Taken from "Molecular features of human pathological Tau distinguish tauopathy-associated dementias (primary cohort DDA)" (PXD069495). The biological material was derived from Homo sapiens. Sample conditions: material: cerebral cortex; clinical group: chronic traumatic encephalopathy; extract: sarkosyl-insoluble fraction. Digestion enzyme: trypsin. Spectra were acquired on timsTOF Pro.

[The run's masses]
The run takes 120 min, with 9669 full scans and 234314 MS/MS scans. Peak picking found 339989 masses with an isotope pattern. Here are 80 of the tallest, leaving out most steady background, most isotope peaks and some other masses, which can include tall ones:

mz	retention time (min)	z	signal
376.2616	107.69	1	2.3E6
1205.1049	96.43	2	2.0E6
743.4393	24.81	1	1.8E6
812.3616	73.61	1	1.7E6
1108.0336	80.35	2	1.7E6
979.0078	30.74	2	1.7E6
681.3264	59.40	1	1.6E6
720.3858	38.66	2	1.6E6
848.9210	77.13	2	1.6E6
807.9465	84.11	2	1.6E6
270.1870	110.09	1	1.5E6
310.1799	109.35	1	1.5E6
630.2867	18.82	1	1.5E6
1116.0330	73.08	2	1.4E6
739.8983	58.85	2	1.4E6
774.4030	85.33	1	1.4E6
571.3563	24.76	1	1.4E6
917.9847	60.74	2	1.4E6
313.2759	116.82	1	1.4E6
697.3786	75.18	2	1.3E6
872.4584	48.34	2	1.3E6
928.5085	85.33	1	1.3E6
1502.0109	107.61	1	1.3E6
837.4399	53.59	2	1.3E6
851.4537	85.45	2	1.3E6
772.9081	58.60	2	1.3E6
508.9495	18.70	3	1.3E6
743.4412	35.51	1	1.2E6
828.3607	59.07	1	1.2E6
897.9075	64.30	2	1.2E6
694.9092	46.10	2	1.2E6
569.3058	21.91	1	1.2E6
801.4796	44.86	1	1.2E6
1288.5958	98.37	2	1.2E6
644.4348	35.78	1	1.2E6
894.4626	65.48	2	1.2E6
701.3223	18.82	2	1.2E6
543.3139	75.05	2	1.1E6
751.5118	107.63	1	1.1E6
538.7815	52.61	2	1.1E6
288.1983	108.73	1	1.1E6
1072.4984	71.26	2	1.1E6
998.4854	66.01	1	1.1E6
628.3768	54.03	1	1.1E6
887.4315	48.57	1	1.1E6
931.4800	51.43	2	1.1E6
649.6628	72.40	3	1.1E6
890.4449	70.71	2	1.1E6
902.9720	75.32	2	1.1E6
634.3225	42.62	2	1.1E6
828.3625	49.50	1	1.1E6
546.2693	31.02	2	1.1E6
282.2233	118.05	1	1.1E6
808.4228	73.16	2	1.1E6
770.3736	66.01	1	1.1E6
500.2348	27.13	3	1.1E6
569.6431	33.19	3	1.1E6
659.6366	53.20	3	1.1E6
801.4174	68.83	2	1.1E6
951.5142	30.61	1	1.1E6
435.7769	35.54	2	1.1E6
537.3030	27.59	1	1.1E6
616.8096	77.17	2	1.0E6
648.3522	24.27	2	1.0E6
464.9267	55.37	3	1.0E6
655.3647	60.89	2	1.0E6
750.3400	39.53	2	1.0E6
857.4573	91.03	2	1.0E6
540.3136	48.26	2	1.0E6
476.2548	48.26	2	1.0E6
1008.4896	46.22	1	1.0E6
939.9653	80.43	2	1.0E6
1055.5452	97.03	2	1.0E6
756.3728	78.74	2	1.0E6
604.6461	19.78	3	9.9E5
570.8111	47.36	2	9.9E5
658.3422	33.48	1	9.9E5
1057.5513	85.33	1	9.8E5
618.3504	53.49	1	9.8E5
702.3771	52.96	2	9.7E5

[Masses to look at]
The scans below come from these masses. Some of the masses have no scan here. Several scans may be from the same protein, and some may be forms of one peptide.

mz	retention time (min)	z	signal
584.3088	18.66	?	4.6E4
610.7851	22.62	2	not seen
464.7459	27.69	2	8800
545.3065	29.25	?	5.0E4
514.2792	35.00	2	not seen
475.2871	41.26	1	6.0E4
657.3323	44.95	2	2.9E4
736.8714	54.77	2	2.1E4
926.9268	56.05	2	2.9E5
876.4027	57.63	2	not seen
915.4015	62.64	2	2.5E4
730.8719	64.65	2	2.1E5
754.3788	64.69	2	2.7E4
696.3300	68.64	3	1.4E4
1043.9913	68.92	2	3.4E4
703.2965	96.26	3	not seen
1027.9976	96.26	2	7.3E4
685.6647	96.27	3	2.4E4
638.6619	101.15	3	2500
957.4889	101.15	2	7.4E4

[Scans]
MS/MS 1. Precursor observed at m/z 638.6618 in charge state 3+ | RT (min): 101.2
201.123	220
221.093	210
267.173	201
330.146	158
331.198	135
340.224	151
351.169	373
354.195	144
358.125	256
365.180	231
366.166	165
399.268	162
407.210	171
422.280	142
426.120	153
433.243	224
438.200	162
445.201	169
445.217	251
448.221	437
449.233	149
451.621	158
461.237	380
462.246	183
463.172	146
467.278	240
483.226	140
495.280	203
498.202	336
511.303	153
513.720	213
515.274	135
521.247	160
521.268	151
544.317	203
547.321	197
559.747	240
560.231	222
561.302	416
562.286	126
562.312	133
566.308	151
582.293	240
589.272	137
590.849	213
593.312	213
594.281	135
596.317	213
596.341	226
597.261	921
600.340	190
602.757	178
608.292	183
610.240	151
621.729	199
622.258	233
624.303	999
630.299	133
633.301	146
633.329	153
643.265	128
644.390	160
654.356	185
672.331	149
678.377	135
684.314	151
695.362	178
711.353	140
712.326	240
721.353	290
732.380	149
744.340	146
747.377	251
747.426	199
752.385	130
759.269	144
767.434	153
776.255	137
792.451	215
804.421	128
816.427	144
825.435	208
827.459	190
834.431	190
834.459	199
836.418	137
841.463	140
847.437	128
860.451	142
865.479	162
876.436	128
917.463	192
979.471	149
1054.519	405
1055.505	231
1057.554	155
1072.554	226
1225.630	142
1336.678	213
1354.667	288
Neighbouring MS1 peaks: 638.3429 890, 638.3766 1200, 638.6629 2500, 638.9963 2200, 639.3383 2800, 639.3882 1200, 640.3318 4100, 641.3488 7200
Annotation:
- 330.146: b3-18
- 351.169: y3
- 433.243: a4
- 448.221: y4
- 461.237: b4
- 561.302: y5
- 624.303: b5
- 672.331: y6-18
- 721.353: b6
- 747.377: y7
- 816.427: b7-18
- 834.431: b7
- 860.451: y8
- 917.463: y9
- 1054.519: b9
Putative peptide: SPYLYPLYGLGELPQGF - very high
From: Rab GDP dissociation inhibitor alpha (GDI1, P31150) (or a close relative)

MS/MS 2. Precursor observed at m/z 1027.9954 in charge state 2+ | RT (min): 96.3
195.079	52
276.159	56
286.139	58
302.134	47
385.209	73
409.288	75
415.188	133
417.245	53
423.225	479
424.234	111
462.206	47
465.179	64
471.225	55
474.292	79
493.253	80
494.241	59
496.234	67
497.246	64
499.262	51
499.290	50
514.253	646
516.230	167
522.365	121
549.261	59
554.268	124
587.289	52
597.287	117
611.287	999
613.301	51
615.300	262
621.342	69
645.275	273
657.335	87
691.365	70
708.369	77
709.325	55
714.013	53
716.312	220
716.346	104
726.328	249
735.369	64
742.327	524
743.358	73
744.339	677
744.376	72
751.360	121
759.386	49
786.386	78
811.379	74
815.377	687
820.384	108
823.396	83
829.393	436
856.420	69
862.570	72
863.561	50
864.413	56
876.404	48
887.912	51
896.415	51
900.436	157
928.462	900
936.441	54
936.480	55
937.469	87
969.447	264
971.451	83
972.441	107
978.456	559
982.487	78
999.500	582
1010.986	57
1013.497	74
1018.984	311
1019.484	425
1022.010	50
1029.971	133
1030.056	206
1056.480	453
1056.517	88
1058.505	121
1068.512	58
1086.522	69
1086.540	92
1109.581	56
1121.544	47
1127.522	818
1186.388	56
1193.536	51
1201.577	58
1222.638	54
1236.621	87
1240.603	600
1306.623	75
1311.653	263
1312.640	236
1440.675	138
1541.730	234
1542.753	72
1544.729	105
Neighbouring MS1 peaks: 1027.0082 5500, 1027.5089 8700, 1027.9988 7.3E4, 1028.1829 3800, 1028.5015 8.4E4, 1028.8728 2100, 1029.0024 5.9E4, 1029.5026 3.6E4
Annotation:
- 276.159: y2
- 286.139: int(PST)
- 302.134: int(TEA)
- 385.209: b4
- 423.225: y3
- 465.179: int(GMFE)
- 496.234: b5-18
- 514.253: b5
- 516.230: int(PSTET)
- 554.268: y4
- 597.287: b6-18
- 611.287: y5
- 615.300: b6
- 645.275: int(PSTETE)
- 716.346: a7
- 726.328: b7-18
- 742.327: y6
- 744.339: b7
- 815.377: b8
- 928.462: b9
- 969.447: y8
- 978.456: y18^2
- 999.500: b10
- 1018.984: precursor-18^2
- 1019.484: precursor-17^2
- 1056.480: y9
- 1068.512: b11-18
- 1086.540: b11
- 1127.522: y10
- 1240.603: y11
- 1311.653: y12
- 1440.675: y13
- 1541.730: y14
Putative peptide: VPSTETEALASNLMGMFEK - very high
From: Rab GDP dissociation inhibitor alpha (GDI1, P31150)
Likely also present: LPVVIGGLLDVDC(+71.04)SEDVIK (2+), giving y4 474.292, b5 522.365, b9 862.570, y7 864.413, y10 1193.536, y11 1306.623

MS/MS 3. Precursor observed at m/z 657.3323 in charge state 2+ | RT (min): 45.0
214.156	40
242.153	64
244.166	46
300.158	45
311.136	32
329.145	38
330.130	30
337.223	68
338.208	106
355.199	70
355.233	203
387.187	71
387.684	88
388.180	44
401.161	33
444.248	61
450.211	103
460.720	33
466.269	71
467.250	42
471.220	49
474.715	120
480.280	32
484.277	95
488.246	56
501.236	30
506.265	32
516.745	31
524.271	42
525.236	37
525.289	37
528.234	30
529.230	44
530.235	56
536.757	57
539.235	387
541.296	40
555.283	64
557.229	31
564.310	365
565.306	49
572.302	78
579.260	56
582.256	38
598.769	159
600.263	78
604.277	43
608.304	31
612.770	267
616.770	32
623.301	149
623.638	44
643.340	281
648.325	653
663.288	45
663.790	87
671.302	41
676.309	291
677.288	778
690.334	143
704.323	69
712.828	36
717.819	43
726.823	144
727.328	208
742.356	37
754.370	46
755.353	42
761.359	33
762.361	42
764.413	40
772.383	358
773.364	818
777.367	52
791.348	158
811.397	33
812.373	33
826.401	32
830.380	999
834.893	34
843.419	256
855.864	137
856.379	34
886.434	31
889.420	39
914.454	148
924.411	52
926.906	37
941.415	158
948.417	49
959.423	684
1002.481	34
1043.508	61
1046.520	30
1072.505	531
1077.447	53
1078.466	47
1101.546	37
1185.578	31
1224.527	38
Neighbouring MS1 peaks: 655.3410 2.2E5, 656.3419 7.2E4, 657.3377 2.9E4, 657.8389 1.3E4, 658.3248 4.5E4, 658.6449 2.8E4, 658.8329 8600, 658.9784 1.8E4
Annotation:
- 214.156: a2
- 242.153: b2
- 337.223: b3-18
- 338.208: b3-17
- 355.233: b3
- 387.187: y7^2
- 450.211: y4
- 466.269: b4-18
- 467.250: b4-17
- 471.220: y9-18^2
- 484.277: b4
- 524.271: b5-17
- 536.757: y10^2
- 541.296: b5
- 579.260: y5
- 648.325: precursor-18^2
- 676.309: y6
- 755.353: y7-18
- 773.364: y7
- 812.373: y8-18
- 830.380: y8
- 941.415: y9-18
- 959.423: y9
- 1072.505: y10
- 1185.578: y11
Putative peptide: QLLEGPPESMGR - very high
From: Rab GDP dissociation inhibitor alpha (GDI1, P31150)

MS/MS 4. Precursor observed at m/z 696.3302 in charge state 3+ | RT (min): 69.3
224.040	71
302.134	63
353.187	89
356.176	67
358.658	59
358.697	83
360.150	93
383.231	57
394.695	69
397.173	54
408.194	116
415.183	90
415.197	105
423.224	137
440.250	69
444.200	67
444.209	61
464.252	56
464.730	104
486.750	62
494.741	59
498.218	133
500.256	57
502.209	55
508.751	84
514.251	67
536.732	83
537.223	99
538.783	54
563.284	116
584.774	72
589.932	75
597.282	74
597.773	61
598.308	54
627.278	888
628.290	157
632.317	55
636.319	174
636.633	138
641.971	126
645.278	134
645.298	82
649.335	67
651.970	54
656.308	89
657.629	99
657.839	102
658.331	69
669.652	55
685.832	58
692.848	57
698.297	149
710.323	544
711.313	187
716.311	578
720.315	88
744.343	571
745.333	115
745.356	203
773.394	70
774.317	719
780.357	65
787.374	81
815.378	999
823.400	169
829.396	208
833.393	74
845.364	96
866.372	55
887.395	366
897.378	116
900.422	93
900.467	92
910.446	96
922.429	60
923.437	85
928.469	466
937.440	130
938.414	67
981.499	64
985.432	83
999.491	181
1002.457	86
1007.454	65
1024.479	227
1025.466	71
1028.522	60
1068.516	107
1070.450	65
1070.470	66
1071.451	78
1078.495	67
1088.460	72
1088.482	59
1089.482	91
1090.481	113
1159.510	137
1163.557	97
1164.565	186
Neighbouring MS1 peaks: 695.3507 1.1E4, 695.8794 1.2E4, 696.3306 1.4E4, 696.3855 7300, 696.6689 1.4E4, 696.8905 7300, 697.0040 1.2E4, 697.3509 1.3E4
Against scan 2, this peptide measures about 31.99 Da heavier. Recurring here: scan 2's b5, b7, b8, b9, b10 and y3. Shifted by that mass: scan 2's y6 to 774.317, y9 to 1088.482, y10 to 1159.510.
Annotation:
- 302.134: int(TEA)
- 415.183: int(PSTE)
- 423.224: y3
- 444.200: y7^2
- 514.251: b5
- 563.284: y5-64
- 597.282: b6-18
- 627.278: y5
- 628.290: y11-17^2
- 744.343: b7
- 774.317: y6
- 787.374: y14^2
- 815.378: b8
- 823.400: y7-64
- 887.395: y7
- 900.467: a9
- 910.446: b9-18
- 928.469: b9
- 937.440: y8-64
- 981.499: b10-18
- 985.432: y18-18^2
- 999.491: b10
- 1024.479: y9-64
- 1068.516: b11-18
- 1070.470: y9-18
- 1071.451: y9-17
- 1088.482: y9
- 1159.510: y10
Putative peptide: VPSTETEALASNLM(+15.99)GM(+15.99)FEK - very high
From: Rab GDP dissociation inhibitor alpha (GDI1, P31150)

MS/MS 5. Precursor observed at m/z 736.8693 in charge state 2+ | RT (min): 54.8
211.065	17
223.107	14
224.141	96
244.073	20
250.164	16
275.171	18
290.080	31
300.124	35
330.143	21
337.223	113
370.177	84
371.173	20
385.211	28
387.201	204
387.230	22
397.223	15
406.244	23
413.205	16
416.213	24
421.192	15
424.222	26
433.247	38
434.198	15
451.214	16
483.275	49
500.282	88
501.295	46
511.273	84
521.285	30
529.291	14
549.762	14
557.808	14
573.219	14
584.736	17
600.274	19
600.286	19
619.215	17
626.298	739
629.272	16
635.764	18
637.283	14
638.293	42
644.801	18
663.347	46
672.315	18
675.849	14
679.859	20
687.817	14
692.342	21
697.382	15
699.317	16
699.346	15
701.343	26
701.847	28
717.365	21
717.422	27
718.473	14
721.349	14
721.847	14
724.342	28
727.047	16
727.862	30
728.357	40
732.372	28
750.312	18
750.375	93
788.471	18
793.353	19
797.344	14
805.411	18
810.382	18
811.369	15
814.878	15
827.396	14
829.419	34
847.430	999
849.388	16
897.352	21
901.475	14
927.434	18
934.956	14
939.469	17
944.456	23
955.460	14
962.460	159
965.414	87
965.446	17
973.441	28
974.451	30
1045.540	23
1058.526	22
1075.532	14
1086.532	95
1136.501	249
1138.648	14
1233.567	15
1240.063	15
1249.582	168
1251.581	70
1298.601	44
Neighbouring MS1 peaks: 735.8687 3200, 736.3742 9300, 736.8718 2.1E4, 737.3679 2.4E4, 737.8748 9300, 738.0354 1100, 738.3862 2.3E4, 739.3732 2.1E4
Annotation: nothing assigned
Putative peptide: none found

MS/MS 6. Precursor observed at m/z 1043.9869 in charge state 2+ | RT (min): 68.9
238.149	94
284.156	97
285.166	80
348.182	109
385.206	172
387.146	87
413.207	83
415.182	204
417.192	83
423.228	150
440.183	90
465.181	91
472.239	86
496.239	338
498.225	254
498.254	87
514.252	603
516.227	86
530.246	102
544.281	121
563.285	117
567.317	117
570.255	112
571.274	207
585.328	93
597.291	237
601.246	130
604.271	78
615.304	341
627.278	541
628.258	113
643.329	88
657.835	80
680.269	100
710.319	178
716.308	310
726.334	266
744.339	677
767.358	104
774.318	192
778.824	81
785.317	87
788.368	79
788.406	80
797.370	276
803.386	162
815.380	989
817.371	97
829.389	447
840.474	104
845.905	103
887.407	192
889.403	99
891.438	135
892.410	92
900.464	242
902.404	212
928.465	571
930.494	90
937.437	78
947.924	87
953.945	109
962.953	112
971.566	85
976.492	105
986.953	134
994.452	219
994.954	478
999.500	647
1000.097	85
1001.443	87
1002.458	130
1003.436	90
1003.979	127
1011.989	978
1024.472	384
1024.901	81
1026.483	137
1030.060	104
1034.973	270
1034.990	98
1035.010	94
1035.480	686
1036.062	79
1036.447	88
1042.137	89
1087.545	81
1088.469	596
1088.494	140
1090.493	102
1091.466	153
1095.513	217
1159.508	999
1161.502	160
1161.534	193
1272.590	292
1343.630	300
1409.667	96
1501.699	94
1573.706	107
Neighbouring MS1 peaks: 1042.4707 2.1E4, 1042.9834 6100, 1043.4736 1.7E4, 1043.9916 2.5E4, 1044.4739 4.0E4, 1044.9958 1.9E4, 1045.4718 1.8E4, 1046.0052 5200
The same neutral mass as scan 4, in a different charge state and at about the same time. Recurring here: that scan's b9, b10, y3, y5, y6, y7, y9 and y10.
Annotation:
- 284.156: b3
- 385.206: b4
- 415.182: int(PSTE)
- 423.228: y3
- 465.181: int(LM(+15.99)GM(+15.99))
- 496.239: b5-18
- 514.252: b5
- 516.227: int(PSTET)
- 563.285: y5-64
- 570.255: y4
- 597.291: b6-18
- 615.304: b6
- 627.278: y5
- 710.319: y6-64
- 726.334: b7-18
- 744.339: b7
- 774.318: y6
- 797.370: b8-18
- 815.380: b8
- 887.407: y7
- 900.464: a9
- 902.404: y16^2
- 928.465: b9
- 937.437: y8-64
- 994.452: y18^2
- 994.954: y18^2 M+1
- 999.500: b10
- 1001.443: y8
- 1011.989: precursor-64^2
- 1024.472: y9-64
- 1034.990: precursor-18^2
- 1035.480: precursor-17^2
- 1088.469: y9
- 1095.513: y10-64
- 1159.508: y10
- 1272.590: y11
- 1343.630: y12
- 1573.706: y14
Putative peptide: VPSTETEALASNLM(+15.99)GM(+15.99)FEK - very high
From: Rab GDP dissociation inhibitor alpha (GDI1, P31150)

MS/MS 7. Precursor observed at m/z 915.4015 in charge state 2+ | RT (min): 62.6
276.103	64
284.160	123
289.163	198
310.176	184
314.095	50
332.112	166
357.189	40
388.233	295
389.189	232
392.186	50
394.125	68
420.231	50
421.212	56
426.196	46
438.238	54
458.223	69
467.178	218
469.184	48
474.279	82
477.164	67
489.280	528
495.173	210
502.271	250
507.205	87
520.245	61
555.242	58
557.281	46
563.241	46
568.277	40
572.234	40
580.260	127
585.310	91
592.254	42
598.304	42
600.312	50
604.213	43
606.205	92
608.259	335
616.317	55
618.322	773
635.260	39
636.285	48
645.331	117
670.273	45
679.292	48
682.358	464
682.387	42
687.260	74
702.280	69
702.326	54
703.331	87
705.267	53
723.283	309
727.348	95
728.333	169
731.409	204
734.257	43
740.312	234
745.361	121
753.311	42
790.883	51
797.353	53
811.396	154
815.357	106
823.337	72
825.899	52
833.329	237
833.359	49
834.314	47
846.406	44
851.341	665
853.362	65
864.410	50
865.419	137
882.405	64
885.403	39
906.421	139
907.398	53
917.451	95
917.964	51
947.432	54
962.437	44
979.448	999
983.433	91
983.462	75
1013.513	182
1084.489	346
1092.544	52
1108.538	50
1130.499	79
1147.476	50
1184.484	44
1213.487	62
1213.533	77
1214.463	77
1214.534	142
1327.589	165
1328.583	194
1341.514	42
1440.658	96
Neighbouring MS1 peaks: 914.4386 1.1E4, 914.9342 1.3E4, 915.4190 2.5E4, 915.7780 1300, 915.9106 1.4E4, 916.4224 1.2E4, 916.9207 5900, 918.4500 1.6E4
Annotation:
- 289.163: y2
- 314.095: b3-18
- 332.112: b3
- 388.233: y3
- 394.125: int(DDY)
- 467.178: a4
- 477.164: b4-18
- 489.280: y4
- 495.173: b4
- 520.245: int(YLDQ)
- 580.260: a5
- 600.312: y5-18
- 608.259: b5
- 618.322: y5
- 705.267: b6-18
- 723.283: b6
- 731.409: y6
- 833.329: b7-18
- 834.314: b7-17
- 851.341: b7
- 882.405: y7
- 962.437: y8-17
- 979.448: y8
- 1341.514: b11
Putative peptide: TDDYLDQPC(+47.98)LETVNR - high
From: Rab GDP dissociation inhibitor alpha (GDI1, P31150)

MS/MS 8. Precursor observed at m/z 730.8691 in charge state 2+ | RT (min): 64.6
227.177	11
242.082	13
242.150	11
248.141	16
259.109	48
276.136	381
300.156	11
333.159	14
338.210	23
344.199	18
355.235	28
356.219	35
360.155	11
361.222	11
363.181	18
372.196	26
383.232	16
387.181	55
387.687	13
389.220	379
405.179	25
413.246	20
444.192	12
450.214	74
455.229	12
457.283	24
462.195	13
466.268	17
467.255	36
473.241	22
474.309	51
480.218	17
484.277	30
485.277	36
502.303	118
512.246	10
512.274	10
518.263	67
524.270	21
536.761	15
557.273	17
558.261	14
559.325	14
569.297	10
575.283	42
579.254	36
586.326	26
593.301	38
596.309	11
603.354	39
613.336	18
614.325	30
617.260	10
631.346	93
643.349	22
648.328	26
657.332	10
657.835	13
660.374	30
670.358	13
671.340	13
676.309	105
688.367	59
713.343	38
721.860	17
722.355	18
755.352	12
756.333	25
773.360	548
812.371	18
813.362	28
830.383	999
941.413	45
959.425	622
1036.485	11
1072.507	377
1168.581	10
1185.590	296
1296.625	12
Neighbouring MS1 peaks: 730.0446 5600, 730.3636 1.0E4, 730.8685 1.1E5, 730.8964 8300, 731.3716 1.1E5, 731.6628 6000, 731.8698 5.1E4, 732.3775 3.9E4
Relative to scan 3, the neutral mass is about 147.07 Da heavier. Recurring here: that scan's y6, y7, y7^2, y8, y9, y10, y10^2 and y11. Moved by the same mass: that scan's b2 to 389.220 (b3 here), b3 to 502.303 (b4 here), b4 to 631.346 (b5 here), b5 to 688.367 (b6 here).
Annotation:
- 227.177: int(LL)
- 242.150: int(QL)
- 248.141: a2
- 259.109: b2-17
- 276.136: b2
- 300.156: int(LEG)
- 338.210: int(LLE-18)
- 355.235: int(QLL)
- 356.219: int(LLE)
- 361.222: a3
- 363.181: y3
- 372.196: b3-17
- 387.181: y7^2
- 389.220: b3
- 450.214: y4
- 474.309: a4
- 480.218: y9^2
- 484.277: int(QLLE)
- 485.277: b4-17
- 502.303: b4
- 536.761: y10^2
- 579.254: y5
- 593.301: y11^2
- 603.354: a5
- 613.336: b5-18
- 614.325: b5-17
- 631.346: b5
- 648.328: y12-18^2
- 657.332: y12^2
- 657.835: y12^2 M+1
- 660.374: a6
- 670.358: b6-18
- 671.340: b6-17
- 676.309: y6
- 688.367: b6
- 721.860: precursor-18^2
- 722.355: precursor-17^2
- 755.352: y7-18
- 756.333: y7-17
- 773.360: y7
- 812.371: y8-18
- 813.362: y8-17
- 830.383: y8
- 941.413: y9-18
- 959.425: y9
- 1072.507: y10
- 1168.581: y11-17
- 1185.590: y11
- 1296.625: y12-17
Putative peptide: FQLLEGPPESMGR - very high
From: Rab GDP dissociation inhibitor alpha (GDI1, P31150)

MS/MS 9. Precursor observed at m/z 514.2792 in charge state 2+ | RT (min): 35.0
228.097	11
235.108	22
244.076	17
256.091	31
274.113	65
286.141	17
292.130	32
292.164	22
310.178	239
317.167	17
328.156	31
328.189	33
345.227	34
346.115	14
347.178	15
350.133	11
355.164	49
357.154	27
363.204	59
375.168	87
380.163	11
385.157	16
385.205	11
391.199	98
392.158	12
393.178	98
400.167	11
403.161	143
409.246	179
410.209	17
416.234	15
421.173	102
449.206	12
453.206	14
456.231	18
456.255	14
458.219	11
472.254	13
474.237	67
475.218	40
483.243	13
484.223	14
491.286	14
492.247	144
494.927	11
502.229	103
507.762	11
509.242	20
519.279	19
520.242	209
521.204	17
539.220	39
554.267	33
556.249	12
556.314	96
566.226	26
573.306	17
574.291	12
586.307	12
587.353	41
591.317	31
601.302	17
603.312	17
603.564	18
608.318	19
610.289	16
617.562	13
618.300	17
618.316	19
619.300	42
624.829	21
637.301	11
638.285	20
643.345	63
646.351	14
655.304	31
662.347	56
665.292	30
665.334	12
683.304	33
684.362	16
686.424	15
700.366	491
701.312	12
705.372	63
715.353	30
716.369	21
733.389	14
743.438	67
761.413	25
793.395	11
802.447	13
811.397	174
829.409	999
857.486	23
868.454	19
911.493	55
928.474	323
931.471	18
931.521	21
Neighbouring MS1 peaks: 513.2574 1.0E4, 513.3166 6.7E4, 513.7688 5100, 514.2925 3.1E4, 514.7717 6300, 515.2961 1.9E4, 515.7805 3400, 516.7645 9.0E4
Annotation:
- 235.108: int(SF)
- 286.141: int(VEG)
- 292.130: int(GSF)
- 292.164: y2-18
- 310.178: y2
- 328.189: b3
- 385.205: b4
- 391.199: int(GSFV)
- 409.246: y3
- 410.209: int(FVY)
- 421.173: int(EGSF)
- 456.231: y8-17^2
- 556.314: y4
- 591.317: a6
- 601.302: b6-18
- 619.300: b6
- 643.345: y5
- 700.366: y6
- 811.397: y7-18
- 829.409: y7
- 928.474: y8
Putative peptide: VVEGSFVYK - very high
From: Rab GDP dissociation inhibitor alpha (GDI1, P31150)

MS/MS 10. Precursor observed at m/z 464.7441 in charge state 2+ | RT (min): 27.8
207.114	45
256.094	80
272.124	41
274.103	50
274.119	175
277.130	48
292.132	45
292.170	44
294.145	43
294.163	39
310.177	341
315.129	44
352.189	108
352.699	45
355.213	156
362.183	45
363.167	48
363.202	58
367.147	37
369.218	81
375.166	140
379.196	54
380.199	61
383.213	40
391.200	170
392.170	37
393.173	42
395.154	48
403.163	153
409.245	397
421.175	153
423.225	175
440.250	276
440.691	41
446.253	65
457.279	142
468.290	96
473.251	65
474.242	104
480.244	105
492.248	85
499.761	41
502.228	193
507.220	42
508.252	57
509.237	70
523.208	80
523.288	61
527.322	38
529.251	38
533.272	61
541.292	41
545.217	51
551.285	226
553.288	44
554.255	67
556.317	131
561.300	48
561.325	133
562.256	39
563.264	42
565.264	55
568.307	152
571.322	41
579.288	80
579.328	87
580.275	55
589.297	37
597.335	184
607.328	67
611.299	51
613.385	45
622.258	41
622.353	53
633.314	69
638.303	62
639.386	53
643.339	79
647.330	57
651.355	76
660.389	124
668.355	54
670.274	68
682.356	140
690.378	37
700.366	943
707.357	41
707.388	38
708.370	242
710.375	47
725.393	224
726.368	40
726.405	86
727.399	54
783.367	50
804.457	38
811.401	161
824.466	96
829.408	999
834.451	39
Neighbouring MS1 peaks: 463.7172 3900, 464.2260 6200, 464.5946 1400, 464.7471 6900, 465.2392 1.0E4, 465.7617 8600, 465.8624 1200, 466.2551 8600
Against scan 9, this peptide measures about 99.07 Da lighter. The peaks in common include scan 9's y2, y3, y4, y5, y6 and y7.
Annotation:
- 256.094: int(EGS-18)
- 274.103: int(EGS)
- 274.119: int(GSF-18)
- 292.132: int(GSF)
- 310.177: y2
- 391.200: int(GSFV)
- 409.245: y3
- 421.175: int(EGSF)
- 502.228: b5-18
- 556.317: y4
- 643.339: y5
- 682.356: y6-18
- 700.366: y6
- 811.401: y7-18
- 829.408: y7
Putative peptide: VEGSFVYK - very high
From: Rab GDP dissociation inhibitor alpha (GDI1, P31150)

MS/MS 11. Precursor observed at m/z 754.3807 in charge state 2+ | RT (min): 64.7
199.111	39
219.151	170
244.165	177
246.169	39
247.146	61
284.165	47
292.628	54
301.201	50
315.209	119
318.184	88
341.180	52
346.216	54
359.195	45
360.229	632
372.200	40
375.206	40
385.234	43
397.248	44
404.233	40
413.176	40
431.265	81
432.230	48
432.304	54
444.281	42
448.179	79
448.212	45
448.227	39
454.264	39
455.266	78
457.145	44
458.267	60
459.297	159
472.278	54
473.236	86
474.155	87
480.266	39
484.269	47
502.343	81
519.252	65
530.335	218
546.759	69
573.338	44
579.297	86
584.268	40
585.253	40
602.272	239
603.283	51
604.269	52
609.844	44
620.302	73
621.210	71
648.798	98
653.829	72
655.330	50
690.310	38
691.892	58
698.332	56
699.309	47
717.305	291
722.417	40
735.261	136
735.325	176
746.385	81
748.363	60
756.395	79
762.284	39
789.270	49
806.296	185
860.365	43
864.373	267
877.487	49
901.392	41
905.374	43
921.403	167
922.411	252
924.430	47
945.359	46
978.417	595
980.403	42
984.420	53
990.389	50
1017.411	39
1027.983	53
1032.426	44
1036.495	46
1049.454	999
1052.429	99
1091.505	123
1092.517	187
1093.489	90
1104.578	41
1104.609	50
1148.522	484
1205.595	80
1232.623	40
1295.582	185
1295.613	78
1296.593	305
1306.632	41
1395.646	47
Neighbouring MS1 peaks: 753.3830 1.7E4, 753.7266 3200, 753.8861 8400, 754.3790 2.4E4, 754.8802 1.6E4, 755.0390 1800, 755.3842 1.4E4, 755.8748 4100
Annotation:
- 219.151: int(VF-28)
- 244.165: y2
- 247.146: int(VF)
- 318.184: int(FVA)
- 341.180: y3-18
- 359.195: y3
- 360.229: b3
- 459.297: b4
- 473.236: y4
- 530.335: b5
- 584.268: y5-18
- 585.253: y5-17
- 602.272: y5
- 717.305: y6
- 864.373: y7
- 978.417: y8
- 1032.426: y9-17
- 1049.454: y9
- 1148.522: y10
- 1295.582: y11
Putative peptide: LVFVANFDENDPK - very high
From: Rab GDP dissociation inhibitor alpha (GDI1, P31150)

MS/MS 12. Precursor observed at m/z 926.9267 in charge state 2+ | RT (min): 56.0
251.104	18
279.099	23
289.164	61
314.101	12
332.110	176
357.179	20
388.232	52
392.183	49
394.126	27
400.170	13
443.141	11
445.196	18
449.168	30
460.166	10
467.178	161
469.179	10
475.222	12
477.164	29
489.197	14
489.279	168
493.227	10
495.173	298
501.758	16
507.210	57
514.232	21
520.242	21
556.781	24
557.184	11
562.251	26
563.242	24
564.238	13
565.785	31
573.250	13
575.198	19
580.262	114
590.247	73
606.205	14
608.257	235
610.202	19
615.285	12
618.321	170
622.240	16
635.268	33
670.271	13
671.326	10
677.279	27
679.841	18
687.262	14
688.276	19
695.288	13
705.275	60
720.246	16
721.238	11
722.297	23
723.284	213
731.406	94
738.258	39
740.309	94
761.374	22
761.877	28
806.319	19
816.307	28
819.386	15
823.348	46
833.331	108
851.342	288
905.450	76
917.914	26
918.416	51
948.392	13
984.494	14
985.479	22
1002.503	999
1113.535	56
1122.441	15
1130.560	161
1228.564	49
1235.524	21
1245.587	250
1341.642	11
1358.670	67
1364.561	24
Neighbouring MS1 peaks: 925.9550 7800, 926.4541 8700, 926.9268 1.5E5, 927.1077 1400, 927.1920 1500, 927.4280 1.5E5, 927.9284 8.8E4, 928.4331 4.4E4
Relative to scan 7, the neutral mass is about 23.05 Da heavier. Shared peaks include that scan's b5, b6, b7, y2, y3, y4, y5 and y6. Moved by the same mass: that scan's b11 to 1364.561, y7 to 905.450, y8 to 1002.503.
Annotation:
- 251.104: int(DY-28)
- 279.099: int(DY)
- 289.164: y2
- 314.101: b3-18
- 332.110: b3
- 357.179: int(LDQ)
- 388.232: y3
- 392.183: int(DYL)
- 394.126: int(DDY)
- 467.178: a4
- 477.164: b4-18
- 489.279: y4
- 495.173: b4
- 501.758: y8^2
- 507.210: int(DDYL)
- 514.232: int(PC(+71.04)LE)
- 520.242: int(YLDQ)
- 556.781: y9-18^2
- 565.785: y9^2
- 580.262: a5
- 590.247: b5-18
- 608.257: b5
- 615.285: int(PC(+71.04)LET)
- 618.321: y5
- 671.326: y11-17^2
- 679.841: y11^2
- 695.288: a6
- 705.275: b6-18
- 723.284: b6
- 731.406: y6
- 761.374: y12^2
- 761.877: y12^2 M+1
- 823.348: a7
- 833.331: b7-18
- 851.342: b7
- 905.450: y7
- 917.914: precursor-18^2
- 918.416: precursor-17^2
- 948.392: b8
- 984.494: y8-18
- 985.479: y8-17
- 1002.503: y8
- 1113.535: y9-17
- 1122.441: b9
- 1130.560: y9
- 1228.564: y10-17
- 1235.524: b10
- 1245.587: y10
- 1341.642: y11-17
- 1358.670: y11
- 1364.561: b11
Putative peptide: TDDYLDQPC(+71.04)LETVNR - very high
From: Rab GDP dissociation inhibitor alpha (GDI1, P31150)

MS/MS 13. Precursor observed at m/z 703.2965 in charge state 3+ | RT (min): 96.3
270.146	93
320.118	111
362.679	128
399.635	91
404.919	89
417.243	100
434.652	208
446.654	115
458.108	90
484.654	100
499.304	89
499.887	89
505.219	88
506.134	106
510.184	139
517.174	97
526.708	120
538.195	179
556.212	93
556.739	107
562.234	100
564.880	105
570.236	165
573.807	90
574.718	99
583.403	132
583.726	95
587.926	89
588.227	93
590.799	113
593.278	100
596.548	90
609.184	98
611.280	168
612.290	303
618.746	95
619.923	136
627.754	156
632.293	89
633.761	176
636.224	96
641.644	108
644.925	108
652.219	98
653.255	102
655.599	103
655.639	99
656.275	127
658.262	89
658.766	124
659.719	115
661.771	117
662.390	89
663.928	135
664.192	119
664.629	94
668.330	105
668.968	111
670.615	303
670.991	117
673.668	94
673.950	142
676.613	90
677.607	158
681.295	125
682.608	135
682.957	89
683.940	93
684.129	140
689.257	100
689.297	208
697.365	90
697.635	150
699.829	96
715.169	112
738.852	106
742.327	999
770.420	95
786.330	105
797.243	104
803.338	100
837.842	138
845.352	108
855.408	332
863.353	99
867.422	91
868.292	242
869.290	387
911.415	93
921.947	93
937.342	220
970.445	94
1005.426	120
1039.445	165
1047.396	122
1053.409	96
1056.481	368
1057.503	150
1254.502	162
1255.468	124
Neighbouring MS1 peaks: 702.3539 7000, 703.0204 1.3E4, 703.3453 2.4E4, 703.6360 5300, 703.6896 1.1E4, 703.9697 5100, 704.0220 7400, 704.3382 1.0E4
Annotation:
- 593.278: y5-18
- 611.280: y5
- 612.290: y11-17^2
- 697.635: precursor-17^3
- 742.327: y6
- 797.243: b7
- 855.408: y7
- 868.292: b8
- 1039.445: y9-17
- 1056.481: y9
Putative peptide: VPSTETEALASNLMGMFEK and an iron(III) ion in place of three protons (+52.911 Da), position not fixed by the fragments - low
From: Rab GDP dissociation inhibitor alpha (GDI1, P31150), if the peptide is right

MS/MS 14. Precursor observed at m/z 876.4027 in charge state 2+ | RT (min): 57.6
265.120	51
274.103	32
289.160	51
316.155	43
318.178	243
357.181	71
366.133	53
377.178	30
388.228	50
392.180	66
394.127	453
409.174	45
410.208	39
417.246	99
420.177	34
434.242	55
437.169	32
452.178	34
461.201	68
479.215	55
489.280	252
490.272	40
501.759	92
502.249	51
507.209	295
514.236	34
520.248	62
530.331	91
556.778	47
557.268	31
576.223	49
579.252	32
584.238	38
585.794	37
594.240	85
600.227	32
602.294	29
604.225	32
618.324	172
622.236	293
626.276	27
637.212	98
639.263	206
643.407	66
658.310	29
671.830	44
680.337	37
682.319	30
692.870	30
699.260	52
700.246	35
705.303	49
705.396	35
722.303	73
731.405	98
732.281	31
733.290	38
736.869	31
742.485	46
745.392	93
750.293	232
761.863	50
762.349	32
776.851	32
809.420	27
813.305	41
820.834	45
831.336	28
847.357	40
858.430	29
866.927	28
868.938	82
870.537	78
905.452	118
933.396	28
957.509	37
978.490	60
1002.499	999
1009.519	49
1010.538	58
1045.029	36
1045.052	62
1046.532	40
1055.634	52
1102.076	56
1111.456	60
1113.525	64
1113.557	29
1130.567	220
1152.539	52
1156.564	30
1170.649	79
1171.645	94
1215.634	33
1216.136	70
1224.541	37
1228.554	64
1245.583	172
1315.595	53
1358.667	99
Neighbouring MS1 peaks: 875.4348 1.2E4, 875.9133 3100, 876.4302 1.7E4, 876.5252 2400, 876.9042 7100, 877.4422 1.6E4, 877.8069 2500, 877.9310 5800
Compared with scan 12, the neutral mass is about 101.05 Da lighter. Recurring here: that scan's y5, y6, y7, y8, y8^2, y9, y10 and y11. Moved by the same mass: that scan's b4 to 394.127 (b3 here), b5 to 507.209 (b4 here), b6 to 622.236 (b5 here), b7 to 750.293 (b6 here), b8 to 847.357 (b7 here).
Annotation:
- 289.160: y2
- 366.133: a3
- 388.228: y3
- 392.180: int(DYL)
- 394.127: b3
- 479.215: a4
- 489.280: y4
- 501.759: y8^2
- 507.209: b4
- 514.236: int(PC(+71.04)LE)
- 556.778: y9-18^2
- 557.268: y9-17^2
- 594.240: a5
- 604.225: b5-18
- 618.324: y5
- 622.236: b5
- 722.303: a6
- 731.405: y6
- 732.281: b6-18
- 750.293: b6
- 847.357: b7
- 905.452: y7
- 1002.499: y8
- 1113.525: y9-17
- 1130.567: y9
- 1228.554: y10-17
- 1245.583: y10
- 1358.667: y11
Putative peptide: DDYLDQPC(+71.04)LETVNR - very high
From: Rab GDP dissociation inhibitor alpha (GDI1, P31150)

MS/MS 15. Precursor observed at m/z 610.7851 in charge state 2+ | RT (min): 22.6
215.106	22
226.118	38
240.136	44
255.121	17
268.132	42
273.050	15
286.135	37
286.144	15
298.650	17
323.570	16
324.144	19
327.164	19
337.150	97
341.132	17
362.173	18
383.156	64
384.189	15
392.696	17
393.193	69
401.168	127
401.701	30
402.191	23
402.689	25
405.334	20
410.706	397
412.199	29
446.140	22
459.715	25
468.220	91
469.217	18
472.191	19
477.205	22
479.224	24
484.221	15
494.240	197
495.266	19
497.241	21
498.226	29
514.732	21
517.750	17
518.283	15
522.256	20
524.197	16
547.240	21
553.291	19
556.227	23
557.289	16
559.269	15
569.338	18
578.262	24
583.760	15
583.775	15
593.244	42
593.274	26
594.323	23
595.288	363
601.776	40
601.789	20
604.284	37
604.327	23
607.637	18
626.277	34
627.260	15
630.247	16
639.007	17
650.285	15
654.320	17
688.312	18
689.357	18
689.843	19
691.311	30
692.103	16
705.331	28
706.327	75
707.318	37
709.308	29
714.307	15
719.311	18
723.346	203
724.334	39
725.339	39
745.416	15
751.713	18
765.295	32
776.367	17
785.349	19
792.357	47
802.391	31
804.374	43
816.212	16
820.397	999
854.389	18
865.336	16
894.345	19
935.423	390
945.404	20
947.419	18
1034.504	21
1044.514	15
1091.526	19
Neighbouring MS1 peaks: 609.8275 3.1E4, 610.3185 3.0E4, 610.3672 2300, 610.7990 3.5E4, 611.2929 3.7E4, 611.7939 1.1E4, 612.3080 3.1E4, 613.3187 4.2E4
Annotation:
- 226.118: int(PQ)
- 268.132: b3-18
- 286.144: b3
- 362.173: y6^2
- 383.156: b4-18
- 393.193: y3
- 401.168: b4
- 401.701: y7-18^2
- 402.191: y7-17^2
- 410.706: y7^2
- 468.220: y8^2
- 477.205: y4-17
- 494.240: y4
- 498.226: b5
- 517.750: y9^2
- 578.262: y5-17
- 595.288: y5
- 601.776: precursor-18^2
- 626.277: b6
- 705.331: y6-18
- 706.327: y6-17
- 709.308: b7-18
- 723.346: y6
- 802.391: y7-18
- 820.397: y7
- 935.423: y8
- 1034.504: y9
- 1091.526: y10
Putative peptide: EGVDPQTTSMR - very high
From: Rab GDP dissociation inhibitor alpha (GDI1, P31150)

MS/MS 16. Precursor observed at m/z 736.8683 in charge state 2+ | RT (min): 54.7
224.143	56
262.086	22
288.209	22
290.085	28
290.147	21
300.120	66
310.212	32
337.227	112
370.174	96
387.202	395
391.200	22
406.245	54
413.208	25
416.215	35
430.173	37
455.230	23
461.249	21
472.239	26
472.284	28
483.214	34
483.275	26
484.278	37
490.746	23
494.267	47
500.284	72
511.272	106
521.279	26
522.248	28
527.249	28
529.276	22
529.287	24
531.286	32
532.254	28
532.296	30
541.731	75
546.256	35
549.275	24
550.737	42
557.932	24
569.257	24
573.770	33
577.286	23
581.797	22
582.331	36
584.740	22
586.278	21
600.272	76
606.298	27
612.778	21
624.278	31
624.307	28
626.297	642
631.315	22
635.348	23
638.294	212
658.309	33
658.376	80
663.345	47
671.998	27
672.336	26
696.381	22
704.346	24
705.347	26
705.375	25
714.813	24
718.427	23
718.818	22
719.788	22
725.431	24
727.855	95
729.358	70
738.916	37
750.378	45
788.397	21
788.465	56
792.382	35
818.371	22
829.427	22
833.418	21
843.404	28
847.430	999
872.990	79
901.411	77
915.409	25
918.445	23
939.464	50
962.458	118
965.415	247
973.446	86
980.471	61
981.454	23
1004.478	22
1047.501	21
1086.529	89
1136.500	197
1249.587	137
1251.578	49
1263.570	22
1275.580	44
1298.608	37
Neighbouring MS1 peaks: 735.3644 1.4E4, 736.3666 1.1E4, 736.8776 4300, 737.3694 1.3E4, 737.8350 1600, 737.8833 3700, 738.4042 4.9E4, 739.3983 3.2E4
Annotation: nothing assigned
Putative peptide: unidentified

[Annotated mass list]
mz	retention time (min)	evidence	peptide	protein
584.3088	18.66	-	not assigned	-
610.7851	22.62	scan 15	EGVDPQTTSMR	GDI1
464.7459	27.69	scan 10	VEGSFVYK	GDI1
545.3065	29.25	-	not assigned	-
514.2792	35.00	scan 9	VVEGSFVYK	GDI1
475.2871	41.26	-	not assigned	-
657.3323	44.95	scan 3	QLLEGPPESMGR	GDI1
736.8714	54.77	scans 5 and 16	not assigned	-
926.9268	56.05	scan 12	TDDYLDQPC(+71.04)LETVNR	GDI1
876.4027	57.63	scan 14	DDYLDQPC(+71.04)LETVNR	GDI1
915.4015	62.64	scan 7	TDDYLDQPC(+47.98)LETVNR	GDI1
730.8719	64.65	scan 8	FQLLEGPPESMGR	GDI1
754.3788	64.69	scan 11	LVFVANFDENDPK	GDI1
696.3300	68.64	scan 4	VPSTETEALASNLM(+15.99)GM(+15.99)FEK	GDI1
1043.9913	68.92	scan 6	VPSTETEALASNLM(+15.99)GM(+15.99)FEK	GDI1
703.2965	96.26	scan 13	VPSTETEALASNLMGMFEK, carrying an iron(III) ion in place of three protons (+52.911 Da) at an undetermined site (only a guess)	GDI1, if the peptide is right
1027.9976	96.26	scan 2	VPSTETEALASNLMGMFEK	GDI1
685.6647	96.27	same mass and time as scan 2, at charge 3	VPSTETEALASNLMGMFEK	GDI1
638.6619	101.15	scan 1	SPYLYPLYGLGELPQGF	GDI1 (or a close relative)
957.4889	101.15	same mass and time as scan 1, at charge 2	SPYLYPLYGLGELPQGF	GDI1 (or a close relative)

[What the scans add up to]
- Scans 1, 2, 3, 4, 6, 7, 8, 9, 10, 11, 12, 14 and 15: 10 peptides of Rab GDP dissociation inhibitor alpha (GDI1, P31150). These scans cover residues 56-68, 104-112, 119-137, 144-156, 159-169, 194-208 and 222-238 of its 447 residues. 1 of the peptides could also come from a close relative. Scan 13 may belong here too.